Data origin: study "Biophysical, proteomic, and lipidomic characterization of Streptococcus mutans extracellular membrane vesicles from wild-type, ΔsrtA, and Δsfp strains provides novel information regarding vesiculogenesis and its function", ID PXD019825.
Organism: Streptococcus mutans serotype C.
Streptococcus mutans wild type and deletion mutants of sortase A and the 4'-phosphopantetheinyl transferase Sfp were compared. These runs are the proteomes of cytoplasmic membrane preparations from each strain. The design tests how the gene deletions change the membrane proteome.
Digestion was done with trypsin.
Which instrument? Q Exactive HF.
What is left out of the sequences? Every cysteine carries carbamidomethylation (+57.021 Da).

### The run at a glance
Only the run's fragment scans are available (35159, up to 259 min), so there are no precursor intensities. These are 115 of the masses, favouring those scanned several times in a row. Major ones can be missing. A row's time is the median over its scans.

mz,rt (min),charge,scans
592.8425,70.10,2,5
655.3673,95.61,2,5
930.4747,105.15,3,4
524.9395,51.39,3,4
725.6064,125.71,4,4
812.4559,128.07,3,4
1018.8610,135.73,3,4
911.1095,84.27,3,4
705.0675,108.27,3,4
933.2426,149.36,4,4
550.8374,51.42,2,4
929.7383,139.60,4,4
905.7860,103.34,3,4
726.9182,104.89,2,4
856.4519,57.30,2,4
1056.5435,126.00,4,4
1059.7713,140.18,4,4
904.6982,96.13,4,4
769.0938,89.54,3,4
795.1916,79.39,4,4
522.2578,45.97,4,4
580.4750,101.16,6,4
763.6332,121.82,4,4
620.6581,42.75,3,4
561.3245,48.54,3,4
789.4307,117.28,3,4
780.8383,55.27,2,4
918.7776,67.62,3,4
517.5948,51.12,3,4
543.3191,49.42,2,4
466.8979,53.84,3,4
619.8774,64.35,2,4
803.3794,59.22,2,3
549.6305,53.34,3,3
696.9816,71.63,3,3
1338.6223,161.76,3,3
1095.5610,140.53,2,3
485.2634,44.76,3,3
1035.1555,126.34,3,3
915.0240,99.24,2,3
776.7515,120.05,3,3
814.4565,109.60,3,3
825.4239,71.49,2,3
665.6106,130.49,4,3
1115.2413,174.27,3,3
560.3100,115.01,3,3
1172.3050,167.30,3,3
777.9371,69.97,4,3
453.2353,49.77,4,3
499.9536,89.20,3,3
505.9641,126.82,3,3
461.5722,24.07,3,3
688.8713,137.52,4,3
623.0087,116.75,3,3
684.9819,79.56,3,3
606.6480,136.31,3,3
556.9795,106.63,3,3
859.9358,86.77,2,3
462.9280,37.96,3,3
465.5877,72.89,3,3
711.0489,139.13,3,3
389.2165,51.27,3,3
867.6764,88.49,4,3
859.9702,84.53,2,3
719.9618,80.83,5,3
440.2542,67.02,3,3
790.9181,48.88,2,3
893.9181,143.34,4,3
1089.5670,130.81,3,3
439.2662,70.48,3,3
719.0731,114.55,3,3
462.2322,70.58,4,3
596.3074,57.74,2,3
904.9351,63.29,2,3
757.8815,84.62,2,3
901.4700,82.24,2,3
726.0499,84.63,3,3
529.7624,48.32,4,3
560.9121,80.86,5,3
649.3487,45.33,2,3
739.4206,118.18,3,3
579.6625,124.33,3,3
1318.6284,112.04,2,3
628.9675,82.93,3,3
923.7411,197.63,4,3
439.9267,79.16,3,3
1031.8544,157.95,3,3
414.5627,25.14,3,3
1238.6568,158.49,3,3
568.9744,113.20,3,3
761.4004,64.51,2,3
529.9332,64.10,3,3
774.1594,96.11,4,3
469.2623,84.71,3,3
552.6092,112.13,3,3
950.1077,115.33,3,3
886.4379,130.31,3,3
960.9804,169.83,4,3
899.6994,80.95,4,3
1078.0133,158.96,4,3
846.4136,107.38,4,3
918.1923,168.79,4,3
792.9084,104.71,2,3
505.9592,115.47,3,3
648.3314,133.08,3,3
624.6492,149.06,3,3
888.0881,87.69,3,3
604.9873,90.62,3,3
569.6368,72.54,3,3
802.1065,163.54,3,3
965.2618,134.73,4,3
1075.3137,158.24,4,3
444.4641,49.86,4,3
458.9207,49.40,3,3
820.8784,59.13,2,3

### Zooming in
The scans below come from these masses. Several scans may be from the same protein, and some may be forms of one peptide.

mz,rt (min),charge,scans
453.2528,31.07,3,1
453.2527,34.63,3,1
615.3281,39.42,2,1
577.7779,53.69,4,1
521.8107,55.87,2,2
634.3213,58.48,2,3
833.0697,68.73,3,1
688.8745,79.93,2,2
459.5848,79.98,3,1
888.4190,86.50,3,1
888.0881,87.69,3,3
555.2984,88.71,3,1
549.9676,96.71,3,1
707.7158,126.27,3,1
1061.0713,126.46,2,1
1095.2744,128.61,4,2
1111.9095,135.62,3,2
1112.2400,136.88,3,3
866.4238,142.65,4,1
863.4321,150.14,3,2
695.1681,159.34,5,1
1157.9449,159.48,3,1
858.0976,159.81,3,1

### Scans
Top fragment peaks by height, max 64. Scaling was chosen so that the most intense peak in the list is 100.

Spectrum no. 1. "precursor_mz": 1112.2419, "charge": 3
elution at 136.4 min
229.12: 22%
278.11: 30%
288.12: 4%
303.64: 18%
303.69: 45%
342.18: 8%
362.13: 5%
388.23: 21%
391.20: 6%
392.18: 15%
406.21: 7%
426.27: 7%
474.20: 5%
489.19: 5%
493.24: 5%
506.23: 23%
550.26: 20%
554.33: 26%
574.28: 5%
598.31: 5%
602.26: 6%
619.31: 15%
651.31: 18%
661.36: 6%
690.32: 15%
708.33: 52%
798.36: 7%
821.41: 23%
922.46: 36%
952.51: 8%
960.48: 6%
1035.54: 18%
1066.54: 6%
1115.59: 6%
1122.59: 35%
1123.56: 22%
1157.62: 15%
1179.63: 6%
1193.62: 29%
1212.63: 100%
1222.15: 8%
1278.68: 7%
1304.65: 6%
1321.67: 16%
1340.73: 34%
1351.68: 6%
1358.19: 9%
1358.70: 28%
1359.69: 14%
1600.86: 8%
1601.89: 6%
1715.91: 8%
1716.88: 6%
Suggested sequence: DIYNICLEAQ(+0.98)LTALDFIKPGVSAAQVDAAAR, probability 0.80; or anything else, probability 0.20
Ion assignments: 1212.63 -> y13 | 1340.73 -> y14 | 1358.70 -> y26^2+ | 506.23 -> b4 | 229.12 -> b2 | 388.23 -> y4 | 619.31 -> b5 | 1157.62 -> y23^2+ | 392.18 -> b3 | 1358.19 -> b25-18^2+ | 1222.15 -> y24^2+ | 1600.86 -> y16 | 1715.91 -> y17 | 1278.68 -> y25^2+ | 391.20 -> int(IYN) | 1115.59 -> y12 | 489.19 -> b4-17 | 598.31 -> y13-17^2+ | 474.20 -> int(CLEA)

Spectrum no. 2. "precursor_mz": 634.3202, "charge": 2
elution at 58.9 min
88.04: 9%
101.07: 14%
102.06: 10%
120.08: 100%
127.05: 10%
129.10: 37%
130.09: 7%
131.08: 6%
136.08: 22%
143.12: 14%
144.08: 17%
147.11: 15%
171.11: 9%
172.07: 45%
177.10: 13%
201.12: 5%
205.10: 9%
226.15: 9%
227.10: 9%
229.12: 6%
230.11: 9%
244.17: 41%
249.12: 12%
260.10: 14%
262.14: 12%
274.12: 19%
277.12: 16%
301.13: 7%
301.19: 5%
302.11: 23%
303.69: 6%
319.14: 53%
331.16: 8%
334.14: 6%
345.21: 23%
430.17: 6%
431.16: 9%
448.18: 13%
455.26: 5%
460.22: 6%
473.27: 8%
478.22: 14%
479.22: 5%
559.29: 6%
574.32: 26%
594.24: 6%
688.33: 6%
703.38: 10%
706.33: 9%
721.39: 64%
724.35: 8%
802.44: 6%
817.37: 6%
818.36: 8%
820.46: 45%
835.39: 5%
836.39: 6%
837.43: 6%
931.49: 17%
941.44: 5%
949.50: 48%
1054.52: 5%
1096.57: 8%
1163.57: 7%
Suggested sequence: NGFEVFTQTPK, probability 0.99
Ion assignments: 120.08 -> F immonium | 721.39 -> y6 | 319.14 -> b3 | 949.50 -> y8 | 820.46 -> y7 | 172.07 -> b2 | 244.17 -> y2 | 129.10 -> y1-18 | 574.32 -> y5 | 302.11 -> b3-17 | 345.21 -> y3 | 144.08 -> a2 | 931.49 -> y8-18 | 277.12 -> int(FE) | 147.11 -> y1 | 101.07 -> Q immonium | 448.18 -> b4 | 177.10 -> int(GF-28) | 249.12 -> int(FT) | 703.38 -> y6-18 | 102.06 -> E immonium | 230.11 -> int(TQ) | 226.15 -> y2-18 | 431.16 -> b4-17 | 205.10 -> int(GF) | 473.27 -> y4 | 331.16 -> int(TQT) | 1096.57 -> y9 | 130.09 -> y1-17 | 301.13 -> b3-18 | 802.44 -> y7-18 | 334.14 -> int(GFE) | 229.12 -> int(EV) | 430.17 -> b4-18 | 201.12 -> int(EV-28) | 455.26 -> y4-18

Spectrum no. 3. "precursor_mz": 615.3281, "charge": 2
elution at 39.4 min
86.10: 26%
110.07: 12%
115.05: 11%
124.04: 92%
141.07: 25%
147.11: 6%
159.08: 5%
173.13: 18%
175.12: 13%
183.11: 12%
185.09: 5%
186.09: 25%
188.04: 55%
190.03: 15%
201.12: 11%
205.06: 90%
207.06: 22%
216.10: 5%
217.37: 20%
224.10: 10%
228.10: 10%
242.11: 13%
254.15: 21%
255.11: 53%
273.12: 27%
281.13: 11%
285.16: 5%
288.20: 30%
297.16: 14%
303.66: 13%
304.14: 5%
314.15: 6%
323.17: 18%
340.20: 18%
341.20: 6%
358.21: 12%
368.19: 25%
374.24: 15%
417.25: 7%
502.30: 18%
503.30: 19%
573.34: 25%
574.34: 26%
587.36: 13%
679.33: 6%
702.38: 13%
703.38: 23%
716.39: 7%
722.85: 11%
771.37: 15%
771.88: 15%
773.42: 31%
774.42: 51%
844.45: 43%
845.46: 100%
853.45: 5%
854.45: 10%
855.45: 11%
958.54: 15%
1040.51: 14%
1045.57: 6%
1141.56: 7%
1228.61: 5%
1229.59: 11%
Suggested sequence: GGASIAAEAGANLK, probability 0.99
Ion assignments: 255.11 -> b4-18 | 844.45 -> y9 | 773.42 -> y8 | 273.12 -> b4 | 86.10 -> L/I immonium | 368.19 -> b5-18 | 573.34 -> y6 | 186.09 -> b3 | 502.30 -> y5 | 374.24 -> y3 | 702.38 -> y7 | 115.05 -> b2 | 147.11 -> y1 | 314.15 -> int(AGAN) | 216.10 -> int(GAS)
Apparently also in the isolation window: GM(+15.99)VPSGASTGEHEAVELR (3+, m/z 614.96): 175.12 -> y1 | 205.06 -> b2 | 288.20 -> y2 | 304.14 -> b3 | 417.25 -> y3 | 587.36 -> y5 | 716.39 -> y6 | 853.45 -> y7

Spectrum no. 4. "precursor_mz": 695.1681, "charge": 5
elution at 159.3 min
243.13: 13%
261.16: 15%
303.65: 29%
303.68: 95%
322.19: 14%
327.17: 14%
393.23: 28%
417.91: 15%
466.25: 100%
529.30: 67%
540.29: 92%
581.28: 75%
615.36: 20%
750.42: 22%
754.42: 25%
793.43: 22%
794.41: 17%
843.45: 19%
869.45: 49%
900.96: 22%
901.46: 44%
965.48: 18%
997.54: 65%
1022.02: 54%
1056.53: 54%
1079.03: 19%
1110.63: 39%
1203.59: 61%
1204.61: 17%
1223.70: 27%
Suggested sequence: KSALELGGNDAFLILEDADFELLKDTIFFAR, probability 0.99
Ion assignments: 540.29 -> y4 | 529.30 -> b5 | 997.54 -> y8 | 1203.59 -> b12 | 1022.02 -> y17^2+ | 1056.53 -> b11 | 869.45 -> y7 | 901.46 -> y15^2+ isotope | 1110.63 -> y9 | 393.23 -> y3 | 1223.70 -> y10 | 754.42 -> y6 | 750.42 -> y12^2+ | 900.96 -> y15^2+ | 843.45 -> y14^2+ | 965.48 -> y16^2+ | 261.16 -> int(FL) | 243.13 -> int(LE)
Apparently also in the isolation window: ALHDNFSIKEGLMTTIHAYTGDQMVLDGPHR (5+, m/z 694.34): 322.19 -> b3 | 466.25 -> y4 | 581.28 -> y5 | 793.43 -> y7

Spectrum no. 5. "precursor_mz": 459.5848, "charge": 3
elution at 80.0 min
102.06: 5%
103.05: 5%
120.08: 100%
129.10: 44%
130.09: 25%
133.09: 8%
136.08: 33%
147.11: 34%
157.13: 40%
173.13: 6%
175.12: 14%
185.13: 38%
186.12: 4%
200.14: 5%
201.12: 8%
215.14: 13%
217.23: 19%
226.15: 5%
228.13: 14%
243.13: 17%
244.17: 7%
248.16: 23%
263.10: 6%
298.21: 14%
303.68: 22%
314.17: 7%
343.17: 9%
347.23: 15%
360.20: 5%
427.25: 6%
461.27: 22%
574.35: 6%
Suggested sequence: IALEFDNLNVTK, probability 0.99
Ion assignments: 120.08 -> F immonium | 129.10 -> y1-18 | 157.13 -> a2 | 185.13 -> b2 | 147.11 -> y1 | 130.09 -> y1-17 | 248.16 -> y2 | 461.27 -> y4 | 243.13 -> int(LE) | 347.23 -> y3 | 228.13 -> int(NL) | 298.21 -> b3 | 215.14 -> int(LE-28) | 201.12 -> int(VT) | 314.17 -> int(ALE) | 427.25 -> b4 | 263.10 -> int(FD) | 173.13 -> int(VT-28) | 574.35 -> y5 | 200.14 -> int(NL-28) | 102.06 -> E immonium

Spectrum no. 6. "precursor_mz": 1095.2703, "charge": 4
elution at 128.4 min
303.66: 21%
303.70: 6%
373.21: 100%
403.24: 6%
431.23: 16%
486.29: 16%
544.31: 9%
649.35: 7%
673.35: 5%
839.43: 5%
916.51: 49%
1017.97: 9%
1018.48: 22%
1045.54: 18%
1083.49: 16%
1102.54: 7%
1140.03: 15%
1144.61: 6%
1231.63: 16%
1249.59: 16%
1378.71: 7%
Suggested sequence: LGHGIGMGLHEFPSIMAGNDMLLEEGMCFSVEPGIYIPEK isolated at M+2, probability 0.45; or LGHGIGMGLHEFPSIMAGNDMILEEGMCFSVEPGIYIPEK isolated at M+2, probability 0.45
The I/L forms fit the peaks equally well.
Ion assignments (top candidate): 373.21 -> y3 | 916.51 -> y8 | 1018.48 -> b20^2+ isotope | 1045.54 -> y9 | 1231.63 -> y11 | 1249.59 -> b12 | 1083.49 -> b21^2+ | 486.29 -> y4 | 431.23 -> int(PGIY) | 1140.03 -> b22^2+ | 1017.97 -> b20^2+ | 544.31 -> int(PGIYI) | 1378.71 -> y12 | 1102.54 -> b11 | 649.35 -> y5 | 1144.61 -> y10 | 839.43 -> b16^2+

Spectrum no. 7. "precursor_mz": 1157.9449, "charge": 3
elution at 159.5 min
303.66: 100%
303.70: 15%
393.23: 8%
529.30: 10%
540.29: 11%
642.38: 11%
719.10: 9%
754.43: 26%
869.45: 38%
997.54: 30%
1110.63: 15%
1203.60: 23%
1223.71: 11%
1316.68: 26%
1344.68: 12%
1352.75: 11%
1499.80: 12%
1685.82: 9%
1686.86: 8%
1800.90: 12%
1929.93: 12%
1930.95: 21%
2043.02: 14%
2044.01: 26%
Same neutral mass as scan 4, in a different charge state and at about the same time. Recurring here: that scan's b12, y3, y4, y6, y7, y8, y9 and y10.
Suggested sequence: KSALELGGNDAFLILEDADFELLKDTIFFAR, probability 0.99
Ion assignments: 869.45 -> y7 | 997.54 -> y8 | 754.43 -> y6 | 2044.01 -> y17 isotope | 1316.68 -> b13 | 1203.60 -> b12 | 1930.95 -> y16 isotope | 1110.63 -> y9 | 2043.02 -> y17 | 1499.80 -> y12 | 1800.90 -> y15 | 1929.93 -> y16 | 1223.71 -> y10 | 642.38 -> b6 | 540.29 -> y4 | 1352.75 -> y11 | 529.30 -> b5 | 393.23 -> y3

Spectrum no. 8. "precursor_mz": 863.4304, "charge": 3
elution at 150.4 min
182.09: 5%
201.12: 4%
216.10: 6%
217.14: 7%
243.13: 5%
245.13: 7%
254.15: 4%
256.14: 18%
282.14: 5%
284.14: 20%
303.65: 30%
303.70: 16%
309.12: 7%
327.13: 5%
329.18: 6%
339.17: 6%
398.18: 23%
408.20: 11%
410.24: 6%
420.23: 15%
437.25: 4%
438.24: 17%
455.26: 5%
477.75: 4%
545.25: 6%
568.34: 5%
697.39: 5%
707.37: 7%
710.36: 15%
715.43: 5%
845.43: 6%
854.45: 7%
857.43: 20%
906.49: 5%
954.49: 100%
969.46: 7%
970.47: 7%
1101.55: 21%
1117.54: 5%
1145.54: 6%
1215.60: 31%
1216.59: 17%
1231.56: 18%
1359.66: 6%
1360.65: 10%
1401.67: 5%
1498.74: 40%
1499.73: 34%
Suggested sequence: QAVGVLFM(+15.99)VEPWNFPFYQIMR, probability 0.99
Ion assignments: 954.49 -> y7 | 1498.74 -> y11 | 1215.60 -> y9 | 398.18 -> int(PWN) | 1101.55 -> y8 | 284.14 -> int(PW) | 857.43 -> y6 | 256.14 -> int(PW-28) | 438.24 -> b5-17 | 710.36 -> y5 | 408.20 -> int(LFM(+15.99)) | 217.14 -> int(FP-28) | 245.13 -> int(FP) | 545.25 -> int(PWNF) | 845.43 -> b8-17 | 339.17 -> b4-17 | 1401.67 -> y10 | 282.14 -> b3-17 | 697.39 -> b7-18 | 568.34 -> b6 | 455.26 -> b5 | 715.43 -> b7 | 182.09 -> b2-18 | 477.75 -> y7^2+ | 437.25 -> b5-18

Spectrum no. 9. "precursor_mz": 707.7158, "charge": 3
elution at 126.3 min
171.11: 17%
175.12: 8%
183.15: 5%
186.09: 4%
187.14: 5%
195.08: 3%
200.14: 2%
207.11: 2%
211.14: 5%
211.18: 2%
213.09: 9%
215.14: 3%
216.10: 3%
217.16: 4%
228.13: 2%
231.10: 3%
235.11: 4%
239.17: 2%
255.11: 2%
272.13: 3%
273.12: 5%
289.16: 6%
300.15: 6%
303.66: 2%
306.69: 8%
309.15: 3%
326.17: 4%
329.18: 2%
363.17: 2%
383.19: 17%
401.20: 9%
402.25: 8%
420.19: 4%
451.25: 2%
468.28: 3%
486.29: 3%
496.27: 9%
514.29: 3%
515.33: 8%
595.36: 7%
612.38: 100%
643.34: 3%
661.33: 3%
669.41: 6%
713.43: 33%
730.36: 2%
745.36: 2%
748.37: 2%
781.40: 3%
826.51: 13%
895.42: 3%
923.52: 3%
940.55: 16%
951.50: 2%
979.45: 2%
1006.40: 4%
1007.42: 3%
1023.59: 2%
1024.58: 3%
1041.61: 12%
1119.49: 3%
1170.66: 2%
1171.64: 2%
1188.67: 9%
Suggested sequence: GLETIFSGQFTNLTPLINR, probability 0.99
Ion assignments: 612.38 -> y5 | 713.43 -> y6 | 171.11 -> b2 | 383.19 -> b4-18 | 940.55 -> y8 | 826.51 -> y7 | 1041.61 -> y9 | 213.09 -> int(ET-18) | 1188.67 -> y10 | 496.27 -> b5-18 | 401.20 -> b4 | 402.25 -> y3 | 306.69 -> y5^2+ | 515.33 -> y4 | 175.12 -> y1 | 595.36 -> y5-17 | 289.16 -> y2 | 300.15 -> b3 | 211.14 -> int(PL) | 273.12 -> int(SGQ) | 187.14 -> int(TI-28) | 183.15 -> int(PL-28) | 420.19 -> int(FSGQ) | 186.09 -> int(GQ) | 235.11 -> int(FS) | 514.29 -> b5 | 216.10 -> int(TN) | 272.13 -> y2-17 | 215.14 -> int(TI) | 231.10 -> int(ET) | 1024.58 -> y9-17 | 643.34 -> b6-18 | 923.52 -> y8-17 | 486.29 -> a5 | 1171.64 -> y10-17 | 1023.59 -> y9-18 | 1170.66 -> y10-18 | 207.11 -> int(FS-28) | 329.18 -> int(TNL) | 228.13 -> int(NL) | 200.14 -> int(NL-28) | 255.11 -> int(SGQ-18) | 363.17 -> int(FTN)

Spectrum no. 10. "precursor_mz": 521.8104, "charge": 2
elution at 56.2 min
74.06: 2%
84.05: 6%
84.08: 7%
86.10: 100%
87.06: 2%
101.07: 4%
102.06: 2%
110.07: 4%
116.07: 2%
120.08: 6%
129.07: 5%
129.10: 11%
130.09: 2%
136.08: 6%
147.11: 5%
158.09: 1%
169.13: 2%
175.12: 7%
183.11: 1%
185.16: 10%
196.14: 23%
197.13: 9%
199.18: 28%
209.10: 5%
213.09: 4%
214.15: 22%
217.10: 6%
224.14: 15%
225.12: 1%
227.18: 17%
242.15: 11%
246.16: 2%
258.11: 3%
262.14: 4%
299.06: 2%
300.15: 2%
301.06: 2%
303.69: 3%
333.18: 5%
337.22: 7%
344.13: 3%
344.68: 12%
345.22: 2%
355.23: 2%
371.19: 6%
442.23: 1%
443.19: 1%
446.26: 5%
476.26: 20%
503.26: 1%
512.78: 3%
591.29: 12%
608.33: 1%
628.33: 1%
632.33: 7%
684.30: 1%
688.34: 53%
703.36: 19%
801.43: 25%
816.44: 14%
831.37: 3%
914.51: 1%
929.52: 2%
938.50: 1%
Suggested sequence: LLIAGELADK, probability 0.99
Ion assignments: 86.10 -> L/I immonium | 199.18 -> a2 | 703.36 -> y7 | 227.18 -> b2 | 816.44 -> y8 | 129.10 -> y1-18 | 632.33 -> y6 | 84.08 -> K-17 immonium | 84.05 -> E-18 immonium | 371.19 -> int(IAGE) | 333.18 -> y3 | 147.11 -> y1 | 446.26 -> y4 | 262.14 -> y2 | 258.11 -> int(AGE) | 130.09 -> y1-17 | 929.52 -> y9 | 300.15 -> int(GEL) | 102.06 -> E immonium
Apparently also in the isolation window: QILPDMVAR (2+, m/z 521.79): 175.12 -> y1 | 242.15 -> b2 | 246.16 -> y2 | 345.22 -> y3 | 355.23 -> b3 | 476.26 -> y4 | 591.29 -> y5 | 688.34 -> y6 | 801.43 -> y7 | 914.51 -> y8

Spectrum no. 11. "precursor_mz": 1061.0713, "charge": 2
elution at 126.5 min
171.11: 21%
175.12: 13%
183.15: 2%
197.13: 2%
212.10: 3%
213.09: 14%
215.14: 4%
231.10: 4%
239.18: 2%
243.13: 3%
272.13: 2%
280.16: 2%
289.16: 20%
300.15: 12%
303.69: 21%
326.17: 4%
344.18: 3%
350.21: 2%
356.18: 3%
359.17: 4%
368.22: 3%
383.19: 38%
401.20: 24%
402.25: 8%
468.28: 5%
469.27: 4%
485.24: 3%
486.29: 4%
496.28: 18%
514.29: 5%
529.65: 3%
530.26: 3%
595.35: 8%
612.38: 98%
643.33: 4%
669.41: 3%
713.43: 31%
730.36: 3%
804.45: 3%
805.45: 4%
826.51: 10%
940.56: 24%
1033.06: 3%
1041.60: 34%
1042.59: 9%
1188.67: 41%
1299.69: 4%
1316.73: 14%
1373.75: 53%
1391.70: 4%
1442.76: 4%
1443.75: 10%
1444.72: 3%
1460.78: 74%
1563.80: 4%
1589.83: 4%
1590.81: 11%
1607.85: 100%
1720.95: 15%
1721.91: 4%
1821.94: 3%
The same neutral mass as scan 9, at another charge and at about the same time. Shared peaks include scan 9's y2, y3, y5, y6, y7, y8, y9 and y10.
Suggested sequence: GLETIFSGQFTNLTPLINR, probability 0.99
Ion assignments: 1607.85 -> y14 | 612.38 -> y5 | 1460.78 -> y13 | 1373.75 -> y12 | 1188.67 -> y10 | 383.19 -> b4-18 | 1041.60 -> y9 | 713.43 -> y6 | 401.20 -> b4 | 940.56 -> y8 | 171.11 -> b2 | 289.16 -> y2 | 496.28 -> b5-18 | 1720.95 -> y15 | 1316.73 -> y11 | 213.09 -> int(ET-18) | 175.12 -> y1 | 300.15 -> b3 | 826.51 -> y7 | 1443.75 -> y13-17 | 402.25 -> y3 | 595.35 -> y5-17 | 514.29 -> b5 | 215.14 -> int(TI) | 326.17 -> int(LET-18) | 1589.83 -> y14-18 | 486.29 -> a5 | 1442.76 -> y13-18 | 231.10 -> int(ET) | 1391.70 -> b13-17 | 344.18 -> int(LET) | 243.13 -> int(LE) | 197.13 -> int(TI-18) | 272.13 -> y2-17

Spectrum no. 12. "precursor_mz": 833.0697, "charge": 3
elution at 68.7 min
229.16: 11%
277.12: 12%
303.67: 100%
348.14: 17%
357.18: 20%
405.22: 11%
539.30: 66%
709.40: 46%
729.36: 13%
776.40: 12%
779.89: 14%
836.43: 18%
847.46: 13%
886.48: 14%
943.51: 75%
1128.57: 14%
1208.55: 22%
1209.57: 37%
Suggested sequence: MSFETMVLTGSNAANPHGLPASHK, probability 0.90
Ion assignments: 943.51 -> y9 | 539.30 -> y5 | 709.40 -> y7 | 836.43 -> y17^2+ | 348.14 -> b3-18 | 1128.57 -> y11 | 779.89 -> y16^2+ | 729.36 -> y15^2+ | 277.12 -> int(FE)

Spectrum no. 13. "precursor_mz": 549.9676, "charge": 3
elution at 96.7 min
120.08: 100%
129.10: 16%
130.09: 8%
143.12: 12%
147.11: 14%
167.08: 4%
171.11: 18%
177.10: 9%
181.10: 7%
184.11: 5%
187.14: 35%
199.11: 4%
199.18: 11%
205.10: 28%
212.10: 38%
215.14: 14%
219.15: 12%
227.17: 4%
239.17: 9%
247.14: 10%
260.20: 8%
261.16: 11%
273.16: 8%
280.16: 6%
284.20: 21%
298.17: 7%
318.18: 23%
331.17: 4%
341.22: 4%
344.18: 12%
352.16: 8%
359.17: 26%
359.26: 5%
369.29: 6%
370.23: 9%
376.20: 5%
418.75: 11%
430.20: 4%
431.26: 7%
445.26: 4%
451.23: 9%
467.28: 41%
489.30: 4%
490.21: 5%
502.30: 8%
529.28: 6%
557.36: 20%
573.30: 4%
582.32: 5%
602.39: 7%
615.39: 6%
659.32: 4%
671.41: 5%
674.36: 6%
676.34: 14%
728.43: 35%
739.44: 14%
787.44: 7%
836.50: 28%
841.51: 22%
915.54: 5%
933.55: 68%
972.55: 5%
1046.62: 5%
Suggested sequence: VFAPNFMIGNPTVLK, probability 0.99
Ion assignments: 120.08 -> F immonium | 728.43 -> y7 | 359.17 -> int(PNF) | 318.18 -> b3 | 841.51 -> y8 | 557.36 -> y5 | 129.10 -> y1-18 | 676.34 -> b6 | 147.11 -> y1 | 219.15 -> a2 | 247.14 -> b2 | 130.09 -> y1-17 | 260.20 -> y2 | 298.17 -> int(PTV) | 529.28 -> b5 | 280.16 -> int(PTV-18) | 972.55 -> y9 | 490.21 -> int(PNFM) | 671.41 -> y6 | 359.26 -> y3 | 659.32 -> b6-17
Apparently also in the isolation window: FGLIGLLPPHIQTLK (3+, m/z 549.67): 205.10 -> b2 | 431.26 -> b4 | 489.30 -> y4 | 602.39 -> y5 | 739.44 -> y6 | 836.50 -> y7 | 933.55 -> y8

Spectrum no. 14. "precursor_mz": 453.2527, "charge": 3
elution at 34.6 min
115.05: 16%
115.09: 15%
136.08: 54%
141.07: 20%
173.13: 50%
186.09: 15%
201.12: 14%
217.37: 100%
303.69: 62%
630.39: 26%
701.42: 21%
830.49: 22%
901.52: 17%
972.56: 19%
Compared with scan 3, the neutral mass is about 128.09 Da heavier. Recurring here: scan 3's b2 and b3. Moved by the same mass: that scan's y5 to 630.39 (y6 here), y6 to 701.42 (y7 here), y7 to 830.49 (y8 here), y8 to 901.52 (y9 here), y9 to 972.56 (y10 here).
Suggested sequence: GGASIAAEAGANLKK, probability 0.99
Ion assignments: 630.39 -> y6 | 830.49 -> y8 | 701.42 -> y7 | 972.56 -> y10 | 901.52 -> y9 | 115.05 -> b2 | 186.09 -> b3

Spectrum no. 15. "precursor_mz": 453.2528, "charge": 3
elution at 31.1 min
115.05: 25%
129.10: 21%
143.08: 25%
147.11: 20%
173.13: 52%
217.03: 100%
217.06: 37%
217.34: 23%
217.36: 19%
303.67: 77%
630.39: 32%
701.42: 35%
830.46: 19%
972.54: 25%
The same precursor as scan 14, but 4 min earlier. The peaks in common include that scan's b2, y6, y7 and y10.
Suggested sequence: GGASIAAEAGANLKK, probability 0.90
Ion assignments: 701.42 -> y7 | 630.39 -> y6 | 972.54 -> y10 | 115.05 -> b2 | 129.10 -> y1-18 | 147.11 -> y1 | 830.46 -> y8

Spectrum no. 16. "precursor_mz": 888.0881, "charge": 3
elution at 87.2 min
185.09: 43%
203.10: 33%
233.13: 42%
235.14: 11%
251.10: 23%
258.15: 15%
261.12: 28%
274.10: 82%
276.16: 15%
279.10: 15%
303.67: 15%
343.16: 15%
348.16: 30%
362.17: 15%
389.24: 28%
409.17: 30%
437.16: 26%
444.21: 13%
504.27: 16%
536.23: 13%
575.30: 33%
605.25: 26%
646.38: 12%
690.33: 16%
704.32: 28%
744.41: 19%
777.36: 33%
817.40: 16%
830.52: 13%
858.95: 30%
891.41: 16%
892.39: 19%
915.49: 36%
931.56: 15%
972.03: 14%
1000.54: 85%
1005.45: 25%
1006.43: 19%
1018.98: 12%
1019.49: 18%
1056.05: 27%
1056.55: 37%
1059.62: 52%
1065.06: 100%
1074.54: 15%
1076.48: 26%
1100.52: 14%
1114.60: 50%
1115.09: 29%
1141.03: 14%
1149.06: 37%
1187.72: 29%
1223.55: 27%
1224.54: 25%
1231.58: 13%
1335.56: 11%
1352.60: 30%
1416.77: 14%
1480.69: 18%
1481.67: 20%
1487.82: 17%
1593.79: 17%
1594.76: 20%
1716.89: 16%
Suggested sequence: TTYPYTNEVLKEFANNSDADLEK, probability 0.99
Ion assignments: 185.09 -> b2-18 | 1149.06 -> y20^2+ | 203.10 -> b2 | 777.36 -> y7 | 575.30 -> y5 | 348.16 -> b3-18 | 1352.60 -> y12 | 389.24 -> y3 | 704.32 -> int(PYTNEV) | 1223.55 -> y11 | 605.25 -> int(PYTNE) | 1076.48 -> y10 | 1005.45 -> y9 | 1019.49 -> y18^2+ isotope | 1480.69 -> y13 | 1593.79 -> y14 | 504.27 -> y4 | 690.33 -> y6 | 891.41 -> y8 | 343.16 -> int(NEV) | 258.15 -> y2-18 | 276.16 -> y2 | 362.17 -> int(TYP) | 1100.52 -> y19^2+ | 444.21 -> int(TNEV) | 1018.98 -> y18^2+ | 1335.56 -> y12-17
Apparently also in the isolation window: SADYVEGLINDANDKGATALTEIKR (3+, m/z 888.79): 274.10 -> b3 | 437.16 -> b4 | 536.23 -> b5 | 646.38 -> y5 | 931.56 -> y8 | 1187.72 -> y11 | 1416.77 -> y13 | 1487.82 -> y14 | 1716.89 -> y16

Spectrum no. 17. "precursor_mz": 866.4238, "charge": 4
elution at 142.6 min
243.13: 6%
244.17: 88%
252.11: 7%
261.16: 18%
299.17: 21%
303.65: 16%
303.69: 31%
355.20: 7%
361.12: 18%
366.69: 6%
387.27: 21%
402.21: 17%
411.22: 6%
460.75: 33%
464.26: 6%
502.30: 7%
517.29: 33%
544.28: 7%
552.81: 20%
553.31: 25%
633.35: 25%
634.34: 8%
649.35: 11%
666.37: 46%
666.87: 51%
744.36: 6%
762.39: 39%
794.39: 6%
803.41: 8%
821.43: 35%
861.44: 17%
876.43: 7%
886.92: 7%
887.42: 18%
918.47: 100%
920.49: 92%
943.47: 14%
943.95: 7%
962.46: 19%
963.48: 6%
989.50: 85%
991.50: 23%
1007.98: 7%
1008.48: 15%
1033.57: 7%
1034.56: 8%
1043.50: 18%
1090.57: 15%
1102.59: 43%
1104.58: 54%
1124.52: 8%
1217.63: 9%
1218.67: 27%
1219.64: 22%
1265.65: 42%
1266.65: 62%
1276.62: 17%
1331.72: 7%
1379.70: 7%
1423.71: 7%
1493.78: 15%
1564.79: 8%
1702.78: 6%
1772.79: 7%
Suggested sequence: LFTEAKGEVELCAEIADYFADKAEEFLEPK, probability 0.90
Ion assignments: 244.17 -> y2 | 1043.50 -> y18^2+ | 361.12 -> int(CAE) | 261.16 -> b2 | 1276.62 -> y11 | 1008.48 -> y17^2+ isotope | 1090.57 -> y9 | 943.47 -> y16^2+ | 1217.63 -> b11 | 355.20 -> y3-18 | 1007.98 -> y17^2+ | 1423.71 -> y12 | 876.43 -> b8 | 886.92 -> y15^2+ | 544.28 -> b5-18
Apparently also in the isolation window: HNVLNATAVIANLYIAGVEMDLVR (3+, m/z 866.13): 252.11 -> b2 | 387.27 -> y3 | 464.26 -> b4 | 502.30 -> y4 | 821.43 -> b8 | 918.47 -> y8 | 920.49 -> b9 | 989.50 -> y9 | 1033.57 -> b10 | 1102.59 -> y10 | 1265.65 -> y11

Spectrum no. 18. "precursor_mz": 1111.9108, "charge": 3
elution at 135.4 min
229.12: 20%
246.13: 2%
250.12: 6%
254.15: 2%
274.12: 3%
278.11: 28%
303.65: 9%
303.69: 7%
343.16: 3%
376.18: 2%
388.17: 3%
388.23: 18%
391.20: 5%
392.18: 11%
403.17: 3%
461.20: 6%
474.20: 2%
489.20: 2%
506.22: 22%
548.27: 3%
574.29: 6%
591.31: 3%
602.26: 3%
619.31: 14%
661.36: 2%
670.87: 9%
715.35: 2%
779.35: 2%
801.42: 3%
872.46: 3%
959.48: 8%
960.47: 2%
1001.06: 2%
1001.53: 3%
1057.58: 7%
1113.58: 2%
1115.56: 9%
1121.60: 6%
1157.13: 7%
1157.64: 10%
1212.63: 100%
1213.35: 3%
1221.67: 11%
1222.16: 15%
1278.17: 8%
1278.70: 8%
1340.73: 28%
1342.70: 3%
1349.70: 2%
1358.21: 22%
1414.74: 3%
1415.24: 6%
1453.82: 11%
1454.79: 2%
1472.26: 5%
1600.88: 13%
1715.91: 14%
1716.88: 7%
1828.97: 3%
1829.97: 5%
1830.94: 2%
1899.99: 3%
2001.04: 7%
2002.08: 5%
Suggested sequence: DIYNICLEAQLTALDFIKPGVSAAQVDAAAR, probability 0.99
Ion assignments: 1212.63 -> y13 | 278.11 -> int(YN) | 1340.73 -> y14 | 506.22 -> b4 | 1358.21 -> y26^2+ | 229.12 -> b2 | 388.23 -> y4 | 1715.91 -> y17 | 619.31 -> b5 | 1600.88 -> y16 | 1453.82 -> y15 | 392.18 -> b3 | 1221.67 -> y24^2+ | 1115.56 -> y12 | 670.87 -> y14^2+ | 959.48 -> y10 | 1278.17 -> y25^2+ | 1157.13 -> y23^2+ | 1057.58 -> y21^2+ | 2001.04 -> y20 | 1415.24 -> y27^2+ isotope | 250.12 -> int(YN-28) | 1121.60 -> y22^2+ | 391.20 -> int(IYN) | 1829.97 -> y18 isotope | 1828.97 -> y18 | 403.17 -> int(CLE) | 801.42 -> y8 | 591.31 -> a5 | 274.12 -> int(IC) | 343.16 -> int(QVD) | 872.46 -> y9 | 1414.74 -> y27^2+ | 489.20 -> b4-17 | 246.13 -> int(IC-28) | 779.35 -> b6 | 1349.70 -> y26-17^2+ | 376.18 -> int(LDF) | 474.20 -> int(CLEA) | 254.15 -> int(PGV)

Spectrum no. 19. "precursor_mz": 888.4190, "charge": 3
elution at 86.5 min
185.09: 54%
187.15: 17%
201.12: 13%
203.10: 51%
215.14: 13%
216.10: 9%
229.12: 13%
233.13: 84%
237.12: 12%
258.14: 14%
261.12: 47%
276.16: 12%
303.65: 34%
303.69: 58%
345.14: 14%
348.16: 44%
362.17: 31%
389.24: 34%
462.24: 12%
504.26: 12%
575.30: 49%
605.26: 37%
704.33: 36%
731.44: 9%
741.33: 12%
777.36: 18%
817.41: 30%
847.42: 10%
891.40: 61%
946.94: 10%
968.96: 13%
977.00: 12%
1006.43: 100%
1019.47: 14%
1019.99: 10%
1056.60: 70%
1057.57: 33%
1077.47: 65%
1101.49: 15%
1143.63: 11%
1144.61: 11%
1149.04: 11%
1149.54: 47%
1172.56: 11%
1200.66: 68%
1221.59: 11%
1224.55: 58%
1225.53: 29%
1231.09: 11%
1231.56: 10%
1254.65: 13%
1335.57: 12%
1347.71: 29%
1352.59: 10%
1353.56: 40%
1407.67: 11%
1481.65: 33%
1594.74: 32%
Relative to scan 16, the neutral mass is about 0.99 Da heavier. Recurring here: that scan's b2, y2, y3, y4, y5, y7 and y8. Moved by the same mass, divided by the ion's charge: scan 16's y9 to 1006.43, y10 to 1077.47, y11 to 1224.55, y18^2+ to 1019.47, y20^2+ to 1149.54.
Suggested sequence: TTYPYTNEVLKEFAN(+0.98)NSDADLEK, probability 0.95
Ion assignments: 1006.43 -> y9 | 233.13 -> int(YP-28) | 1077.47 -> y10 | 891.40 -> y8 | 1224.55 -> y11 | 185.09 -> b2-18 | 203.10 -> b2 | 575.30 -> y5 | 1149.54 -> y20^2+ | 261.12 -> int(YP) | 348.16 -> b3-18 | 1353.56 -> y12 | 605.26 -> int(PYTNE) | 704.33 -> int(PYTNEV) | 389.24 -> y3 | 1481.65 -> y13 | 1594.74 -> y14 | 362.17 -> int(TYP) | 777.36 -> y7 | 258.14 -> y2-18 | 1019.47 -> y18^2+ | 345.14 -> int(TNE) | 968.96 -> y17^2+ | 201.12 -> int(EV-28) | 229.12 -> int(EV) | 1335.57 -> y12-18 | 741.33 -> y13^2+ | 504.26 -> y4 | 276.16 -> y2 | 1231.09 -> y21^2+ | 847.42 -> y15^2+ | 216.10 -> int(TN)

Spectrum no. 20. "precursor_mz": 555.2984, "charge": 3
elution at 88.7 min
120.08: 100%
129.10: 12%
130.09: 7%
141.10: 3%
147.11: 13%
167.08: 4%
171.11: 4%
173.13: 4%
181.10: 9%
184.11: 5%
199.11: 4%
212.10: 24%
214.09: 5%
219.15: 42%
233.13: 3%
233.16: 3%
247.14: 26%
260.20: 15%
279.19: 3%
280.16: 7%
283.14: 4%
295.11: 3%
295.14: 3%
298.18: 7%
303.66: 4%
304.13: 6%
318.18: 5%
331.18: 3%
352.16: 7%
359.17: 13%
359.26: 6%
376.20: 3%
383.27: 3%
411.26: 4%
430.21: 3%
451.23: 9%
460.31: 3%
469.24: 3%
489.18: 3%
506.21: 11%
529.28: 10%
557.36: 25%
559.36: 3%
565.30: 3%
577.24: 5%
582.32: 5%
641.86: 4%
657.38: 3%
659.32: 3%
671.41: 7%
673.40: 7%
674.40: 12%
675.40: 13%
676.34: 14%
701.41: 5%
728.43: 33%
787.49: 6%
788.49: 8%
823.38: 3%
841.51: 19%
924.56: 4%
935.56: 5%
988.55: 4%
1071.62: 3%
Compared with scan 13, this peptide measures about 15.99 Da heavier. Shared peaks include scan 13's b6, y1, y2, y3, y5, y6, y7 and y8. Shifted by that mass: that scan's y9 to 988.55.
Suggested sequence: VFAPNFM(+15.99)IGNPTVLK, probability 0.99
Ion assignments: 120.08 -> F immonium | 219.15 -> a2 | 728.43 -> y7 | 247.14 -> b2 | 557.36 -> y5 | 212.10 -> int(PN) | 841.51 -> y8 | 260.20 -> y2 | 676.34 -> b6 | 359.17 -> int(PNF) | 147.11 -> y1 | 129.10 -> y1-18 | 506.21 -> int(PNFM(+15.99)) | 529.28 -> b5 | 181.10 -> int(PT-18) | 280.16 -> int(PTV-18) | 130.09 -> y1-17 | 298.18 -> int(PTV) | 671.41 -> y6 | 359.26 -> y3 | 318.18 -> b3 | 184.11 -> int(PN-28) | 283.14 -> int(APN) | 411.26 -> int(PTVL) | 988.55 -> y9 | 199.11 -> int(PT) | 171.11 -> int(IG) | 659.32 -> b6-17 | 1071.62 -> y10-64 | 295.11 -> int(FM(+15.99)) | 460.31 -> y4 | 823.38 -> b7 | 430.21 -> int(FAPN) | 279.19 -> y5^2+

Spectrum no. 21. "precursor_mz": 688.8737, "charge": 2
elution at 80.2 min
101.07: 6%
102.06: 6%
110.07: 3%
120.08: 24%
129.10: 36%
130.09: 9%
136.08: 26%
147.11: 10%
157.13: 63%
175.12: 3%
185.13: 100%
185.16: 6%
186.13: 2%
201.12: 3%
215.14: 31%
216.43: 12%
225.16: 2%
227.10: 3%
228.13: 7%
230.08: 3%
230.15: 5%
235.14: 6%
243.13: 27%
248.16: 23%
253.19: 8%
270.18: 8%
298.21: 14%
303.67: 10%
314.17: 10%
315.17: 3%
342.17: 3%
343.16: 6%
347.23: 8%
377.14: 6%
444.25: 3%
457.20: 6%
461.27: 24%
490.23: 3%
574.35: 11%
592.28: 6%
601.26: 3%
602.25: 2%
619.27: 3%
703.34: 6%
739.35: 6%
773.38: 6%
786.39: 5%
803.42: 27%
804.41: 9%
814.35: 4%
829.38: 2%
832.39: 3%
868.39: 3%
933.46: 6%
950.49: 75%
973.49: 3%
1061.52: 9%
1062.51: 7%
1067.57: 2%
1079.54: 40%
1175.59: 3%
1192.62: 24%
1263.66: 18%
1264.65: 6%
Same neutral mass as scan 5, in a different charge state and at about the same time. Recurring here: scan 5's b2, b3, y1, y2, y3, y4 and y5.
Suggested sequence: IALEFDNLNVTK, probability 0.99
Ion assignments: 185.13 -> b2 | 950.49 -> y8 | 157.13 -> a2 | 1079.54 -> y9 | 129.10 -> y1-18 | 215.14 -> int(LE-28) | 803.42 -> y7 | 243.13 -> int(LE) | 1192.62 -> y10 | 120.08 -> F immonium | 461.27 -> y4 | 248.16 -> y2 | 1263.66 -> y11 | 298.21 -> b3 | 574.35 -> y5 | 314.17 -> int(ALE) | 147.11 -> y1 | 130.09 -> y1-17 | 1061.52 -> y9-18 | 347.23 -> y3 | 228.13 -> int(NL) | 1062.51 -> y9-17 | 933.46 -> y8-17 | 377.14 -> int(FDN) | 457.20 -> int(DNLN) | 343.16 -> int(DNL) | 102.06 -> E immonium | 786.39 -> y7-17 | 230.15 -> y2-18 | 490.23 -> int(FDNL) | 315.17 -> int(NVT) | 230.08 -> int(DN) | 444.25 -> y4-17 | 1175.59 -> y10-17 | 201.12 -> int(VT) | 342.17 -> int(NLN)

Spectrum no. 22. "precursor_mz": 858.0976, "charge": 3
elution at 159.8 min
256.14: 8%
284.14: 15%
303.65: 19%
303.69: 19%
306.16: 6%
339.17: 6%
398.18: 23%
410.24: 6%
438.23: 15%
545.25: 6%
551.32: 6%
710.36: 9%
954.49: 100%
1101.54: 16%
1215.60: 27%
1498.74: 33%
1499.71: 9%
Against scan 8, the neutral mass is about 16.00 Da lighter. Recurring here: that scan's y5, y7, y8, y9 and y11.
Suggested sequence: QAVGVLFMVEPWNFPFYQIMR, probability 0.90
Ion assignments: 954.49 -> y7 | 1498.74 -> y11 | 1215.60 -> y9 | 398.18 -> int(PWN) | 1101.54 -> y8 | 438.23 -> b5-17 | 284.14 -> int(PW) | 710.36 -> y5 | 256.14 -> int(PW-28) | 545.25 -> int(PWNF) | 306.16 -> y2 | 551.32 -> b6-17 | 339.17 -> b4-17

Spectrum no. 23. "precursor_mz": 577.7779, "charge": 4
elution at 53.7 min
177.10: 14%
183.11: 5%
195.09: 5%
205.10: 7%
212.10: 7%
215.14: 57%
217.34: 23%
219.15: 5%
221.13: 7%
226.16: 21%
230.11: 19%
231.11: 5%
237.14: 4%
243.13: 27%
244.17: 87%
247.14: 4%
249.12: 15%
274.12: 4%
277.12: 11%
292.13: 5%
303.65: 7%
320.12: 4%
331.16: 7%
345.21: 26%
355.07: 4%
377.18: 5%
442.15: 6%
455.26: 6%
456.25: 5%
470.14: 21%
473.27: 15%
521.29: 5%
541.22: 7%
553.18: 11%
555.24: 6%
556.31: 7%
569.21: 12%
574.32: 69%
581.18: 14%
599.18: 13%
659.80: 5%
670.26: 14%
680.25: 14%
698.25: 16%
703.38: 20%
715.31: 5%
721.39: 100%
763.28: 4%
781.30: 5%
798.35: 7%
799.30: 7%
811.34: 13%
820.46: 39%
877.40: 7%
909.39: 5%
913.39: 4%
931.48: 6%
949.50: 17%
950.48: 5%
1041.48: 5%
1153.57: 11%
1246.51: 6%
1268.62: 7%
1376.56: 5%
Compared with scan 2, the neutral mass is about 1040.46 Da heavier. The peaks in common include that scan's y2, y3, y4, y5, y6, y7 and y8.
Suggested sequence: IEDCGHVTKN(+0.98)GFEVFTQTPK, probability 0.90
Ion assignments: 721.39 -> y6 | 244.17 -> y2 | 574.32 -> y5 | 215.14 -> a2 | 820.46 -> y7 | 243.13 -> b2 | 345.21 -> y3 | 226.16 -> y2-18 | 470.14 -> int(DCGH) | 703.38 -> y6-18 | 230.11 -> int(TQ) | 949.50 -> y8 | 249.12 -> int(FT) | 473.27 -> y4 | 177.10 -> int(GF-28) | 811.34 -> b7 | 277.12 -> int(FE) | 205.10 -> int(GF) | 331.16 -> int(TQT) | 221.13 -> int(FT-28) | 212.10 -> int(TQ-18) | 1268.62 -> y11 | 556.31 -> y5-18 | 931.48 -> y8-18 | 455.26 -> y4-18 | 195.09 -> int(GH) | 219.15 -> int(VF-28) | 231.11 -> int(FT-18) | 456.25 -> y4-17 | 377.18 -> int(FTQ) | 237.14 -> int(HV) | 320.12 -> int(N(+0.98)GF) | 247.14 -> int(VF)

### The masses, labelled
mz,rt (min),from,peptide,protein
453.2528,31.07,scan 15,GGASIAAEAGANLKK,NAD-dependent succinate-semialdehyde dehydrogenase (A0AAX1K196)
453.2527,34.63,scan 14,GGASIAAEAGANLKK,NAD-dependent succinate-semialdehyde dehydrogenase (A0AAX1K196)
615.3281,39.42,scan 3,GGASIAAEAGANLK,NAD-dependent succinate-semialdehyde dehydrogenase (A0AAX1K196)
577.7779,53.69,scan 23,IEDCGHVTKN(+0.98)GFEVFTQTPK,pepQ
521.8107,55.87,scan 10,LLIAGELADK,pepQ
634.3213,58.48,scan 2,NGFEVFTQTPK,pepQ
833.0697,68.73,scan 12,MSFETMVLTGSNAANPHGLPASHK,pepQ
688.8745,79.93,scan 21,IALEFDNLNVTK,pepQ
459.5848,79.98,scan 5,IALEFDNLNVTK,pepQ
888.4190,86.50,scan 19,TTYPYTNEVLKEFAN(+0.98)NSDADLEK,NAD-dependent succinate-semialdehyde dehydrogenase (A0AAX1K196)
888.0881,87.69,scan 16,TTYPYTNEVLKEFANNSDADLEK,NAD-dependent succinate-semialdehyde dehydrogenase (A0AAX1K196)
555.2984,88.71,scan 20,VFAPNFM(+15.99)IGNPTVLK,NAD-dependent succinate-semialdehyde dehydrogenase (A0AAX1K196)
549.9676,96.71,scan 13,VFAPNFMIGNPTVLK,NAD-dependent succinate-semialdehyde dehydrogenase (A0AAX1K196)
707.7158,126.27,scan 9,GLETIFSGQFTNLTPLINR,pepQ
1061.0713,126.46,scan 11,GLETIFSGQFTNLTPLINR,pepQ
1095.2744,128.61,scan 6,LGHGIGMGLHEFPSIMAGNDMLLEEGMCFSVEPGIYIPEK isolated at M+2 (I or L uncertain),pepQ
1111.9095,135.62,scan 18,DIYNICLEAQLTALDFIKPGVSAAQVDAAAR,pepQ
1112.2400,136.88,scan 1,DIYNICLEAQ(+0.98)LTALDFIKPGVSAAQVDAAAR (uncertain),"pepQ, if the peptide is right"
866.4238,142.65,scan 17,LFTEAKGEVELCAEIADYFADKAEEFLEPK,NAD-dependent succinate-semialdehyde dehydrogenase (A0AAX1K196)
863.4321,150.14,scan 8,QAVGVLFM(+15.99)VEPWNFPFYQIMR,NAD-dependent succinate-semialdehyde dehydrogenase (A0AAX1K196)
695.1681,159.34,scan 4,KSALELGGNDAFLILEDADFELLKDTIFFAR,NAD-dependent succinate-semialdehyde dehydrogenase (A0AAX1K196)
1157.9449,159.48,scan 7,KSALELGGNDAFLILEDADFELLKDTIFFAR,NAD-dependent succinate-semialdehyde dehydrogenase (A0AAX1K196)
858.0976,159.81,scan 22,QAVGVLFMVEPWNFPFYQIMR,NAD-dependent succinate-semialdehyde dehydrogenase (A0AAX1K196)

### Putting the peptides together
- Scans 2, 5, 6, 9, 10, 11, 12, 18, 21 and 23: 8 peptides of PepQ (pepQ, O30666). These scans cover residues 97-108, 111-129, 142-151, 185-208, 245-275, 291-330 and 335-354 of its 359 residues. Scan 1 may belong here too.
- Scans 3, 4, 7, 8, 13, 14, 15, 16, 17, 19, 20 and 22: 7 peptides of NAD-dependent succinate-semialdehyde dehydrogenase (IGS65_007430, A0AAX1K196). These scans cover residues 5-27, 77-106, 120-155 and 211-255 of its 458 residues.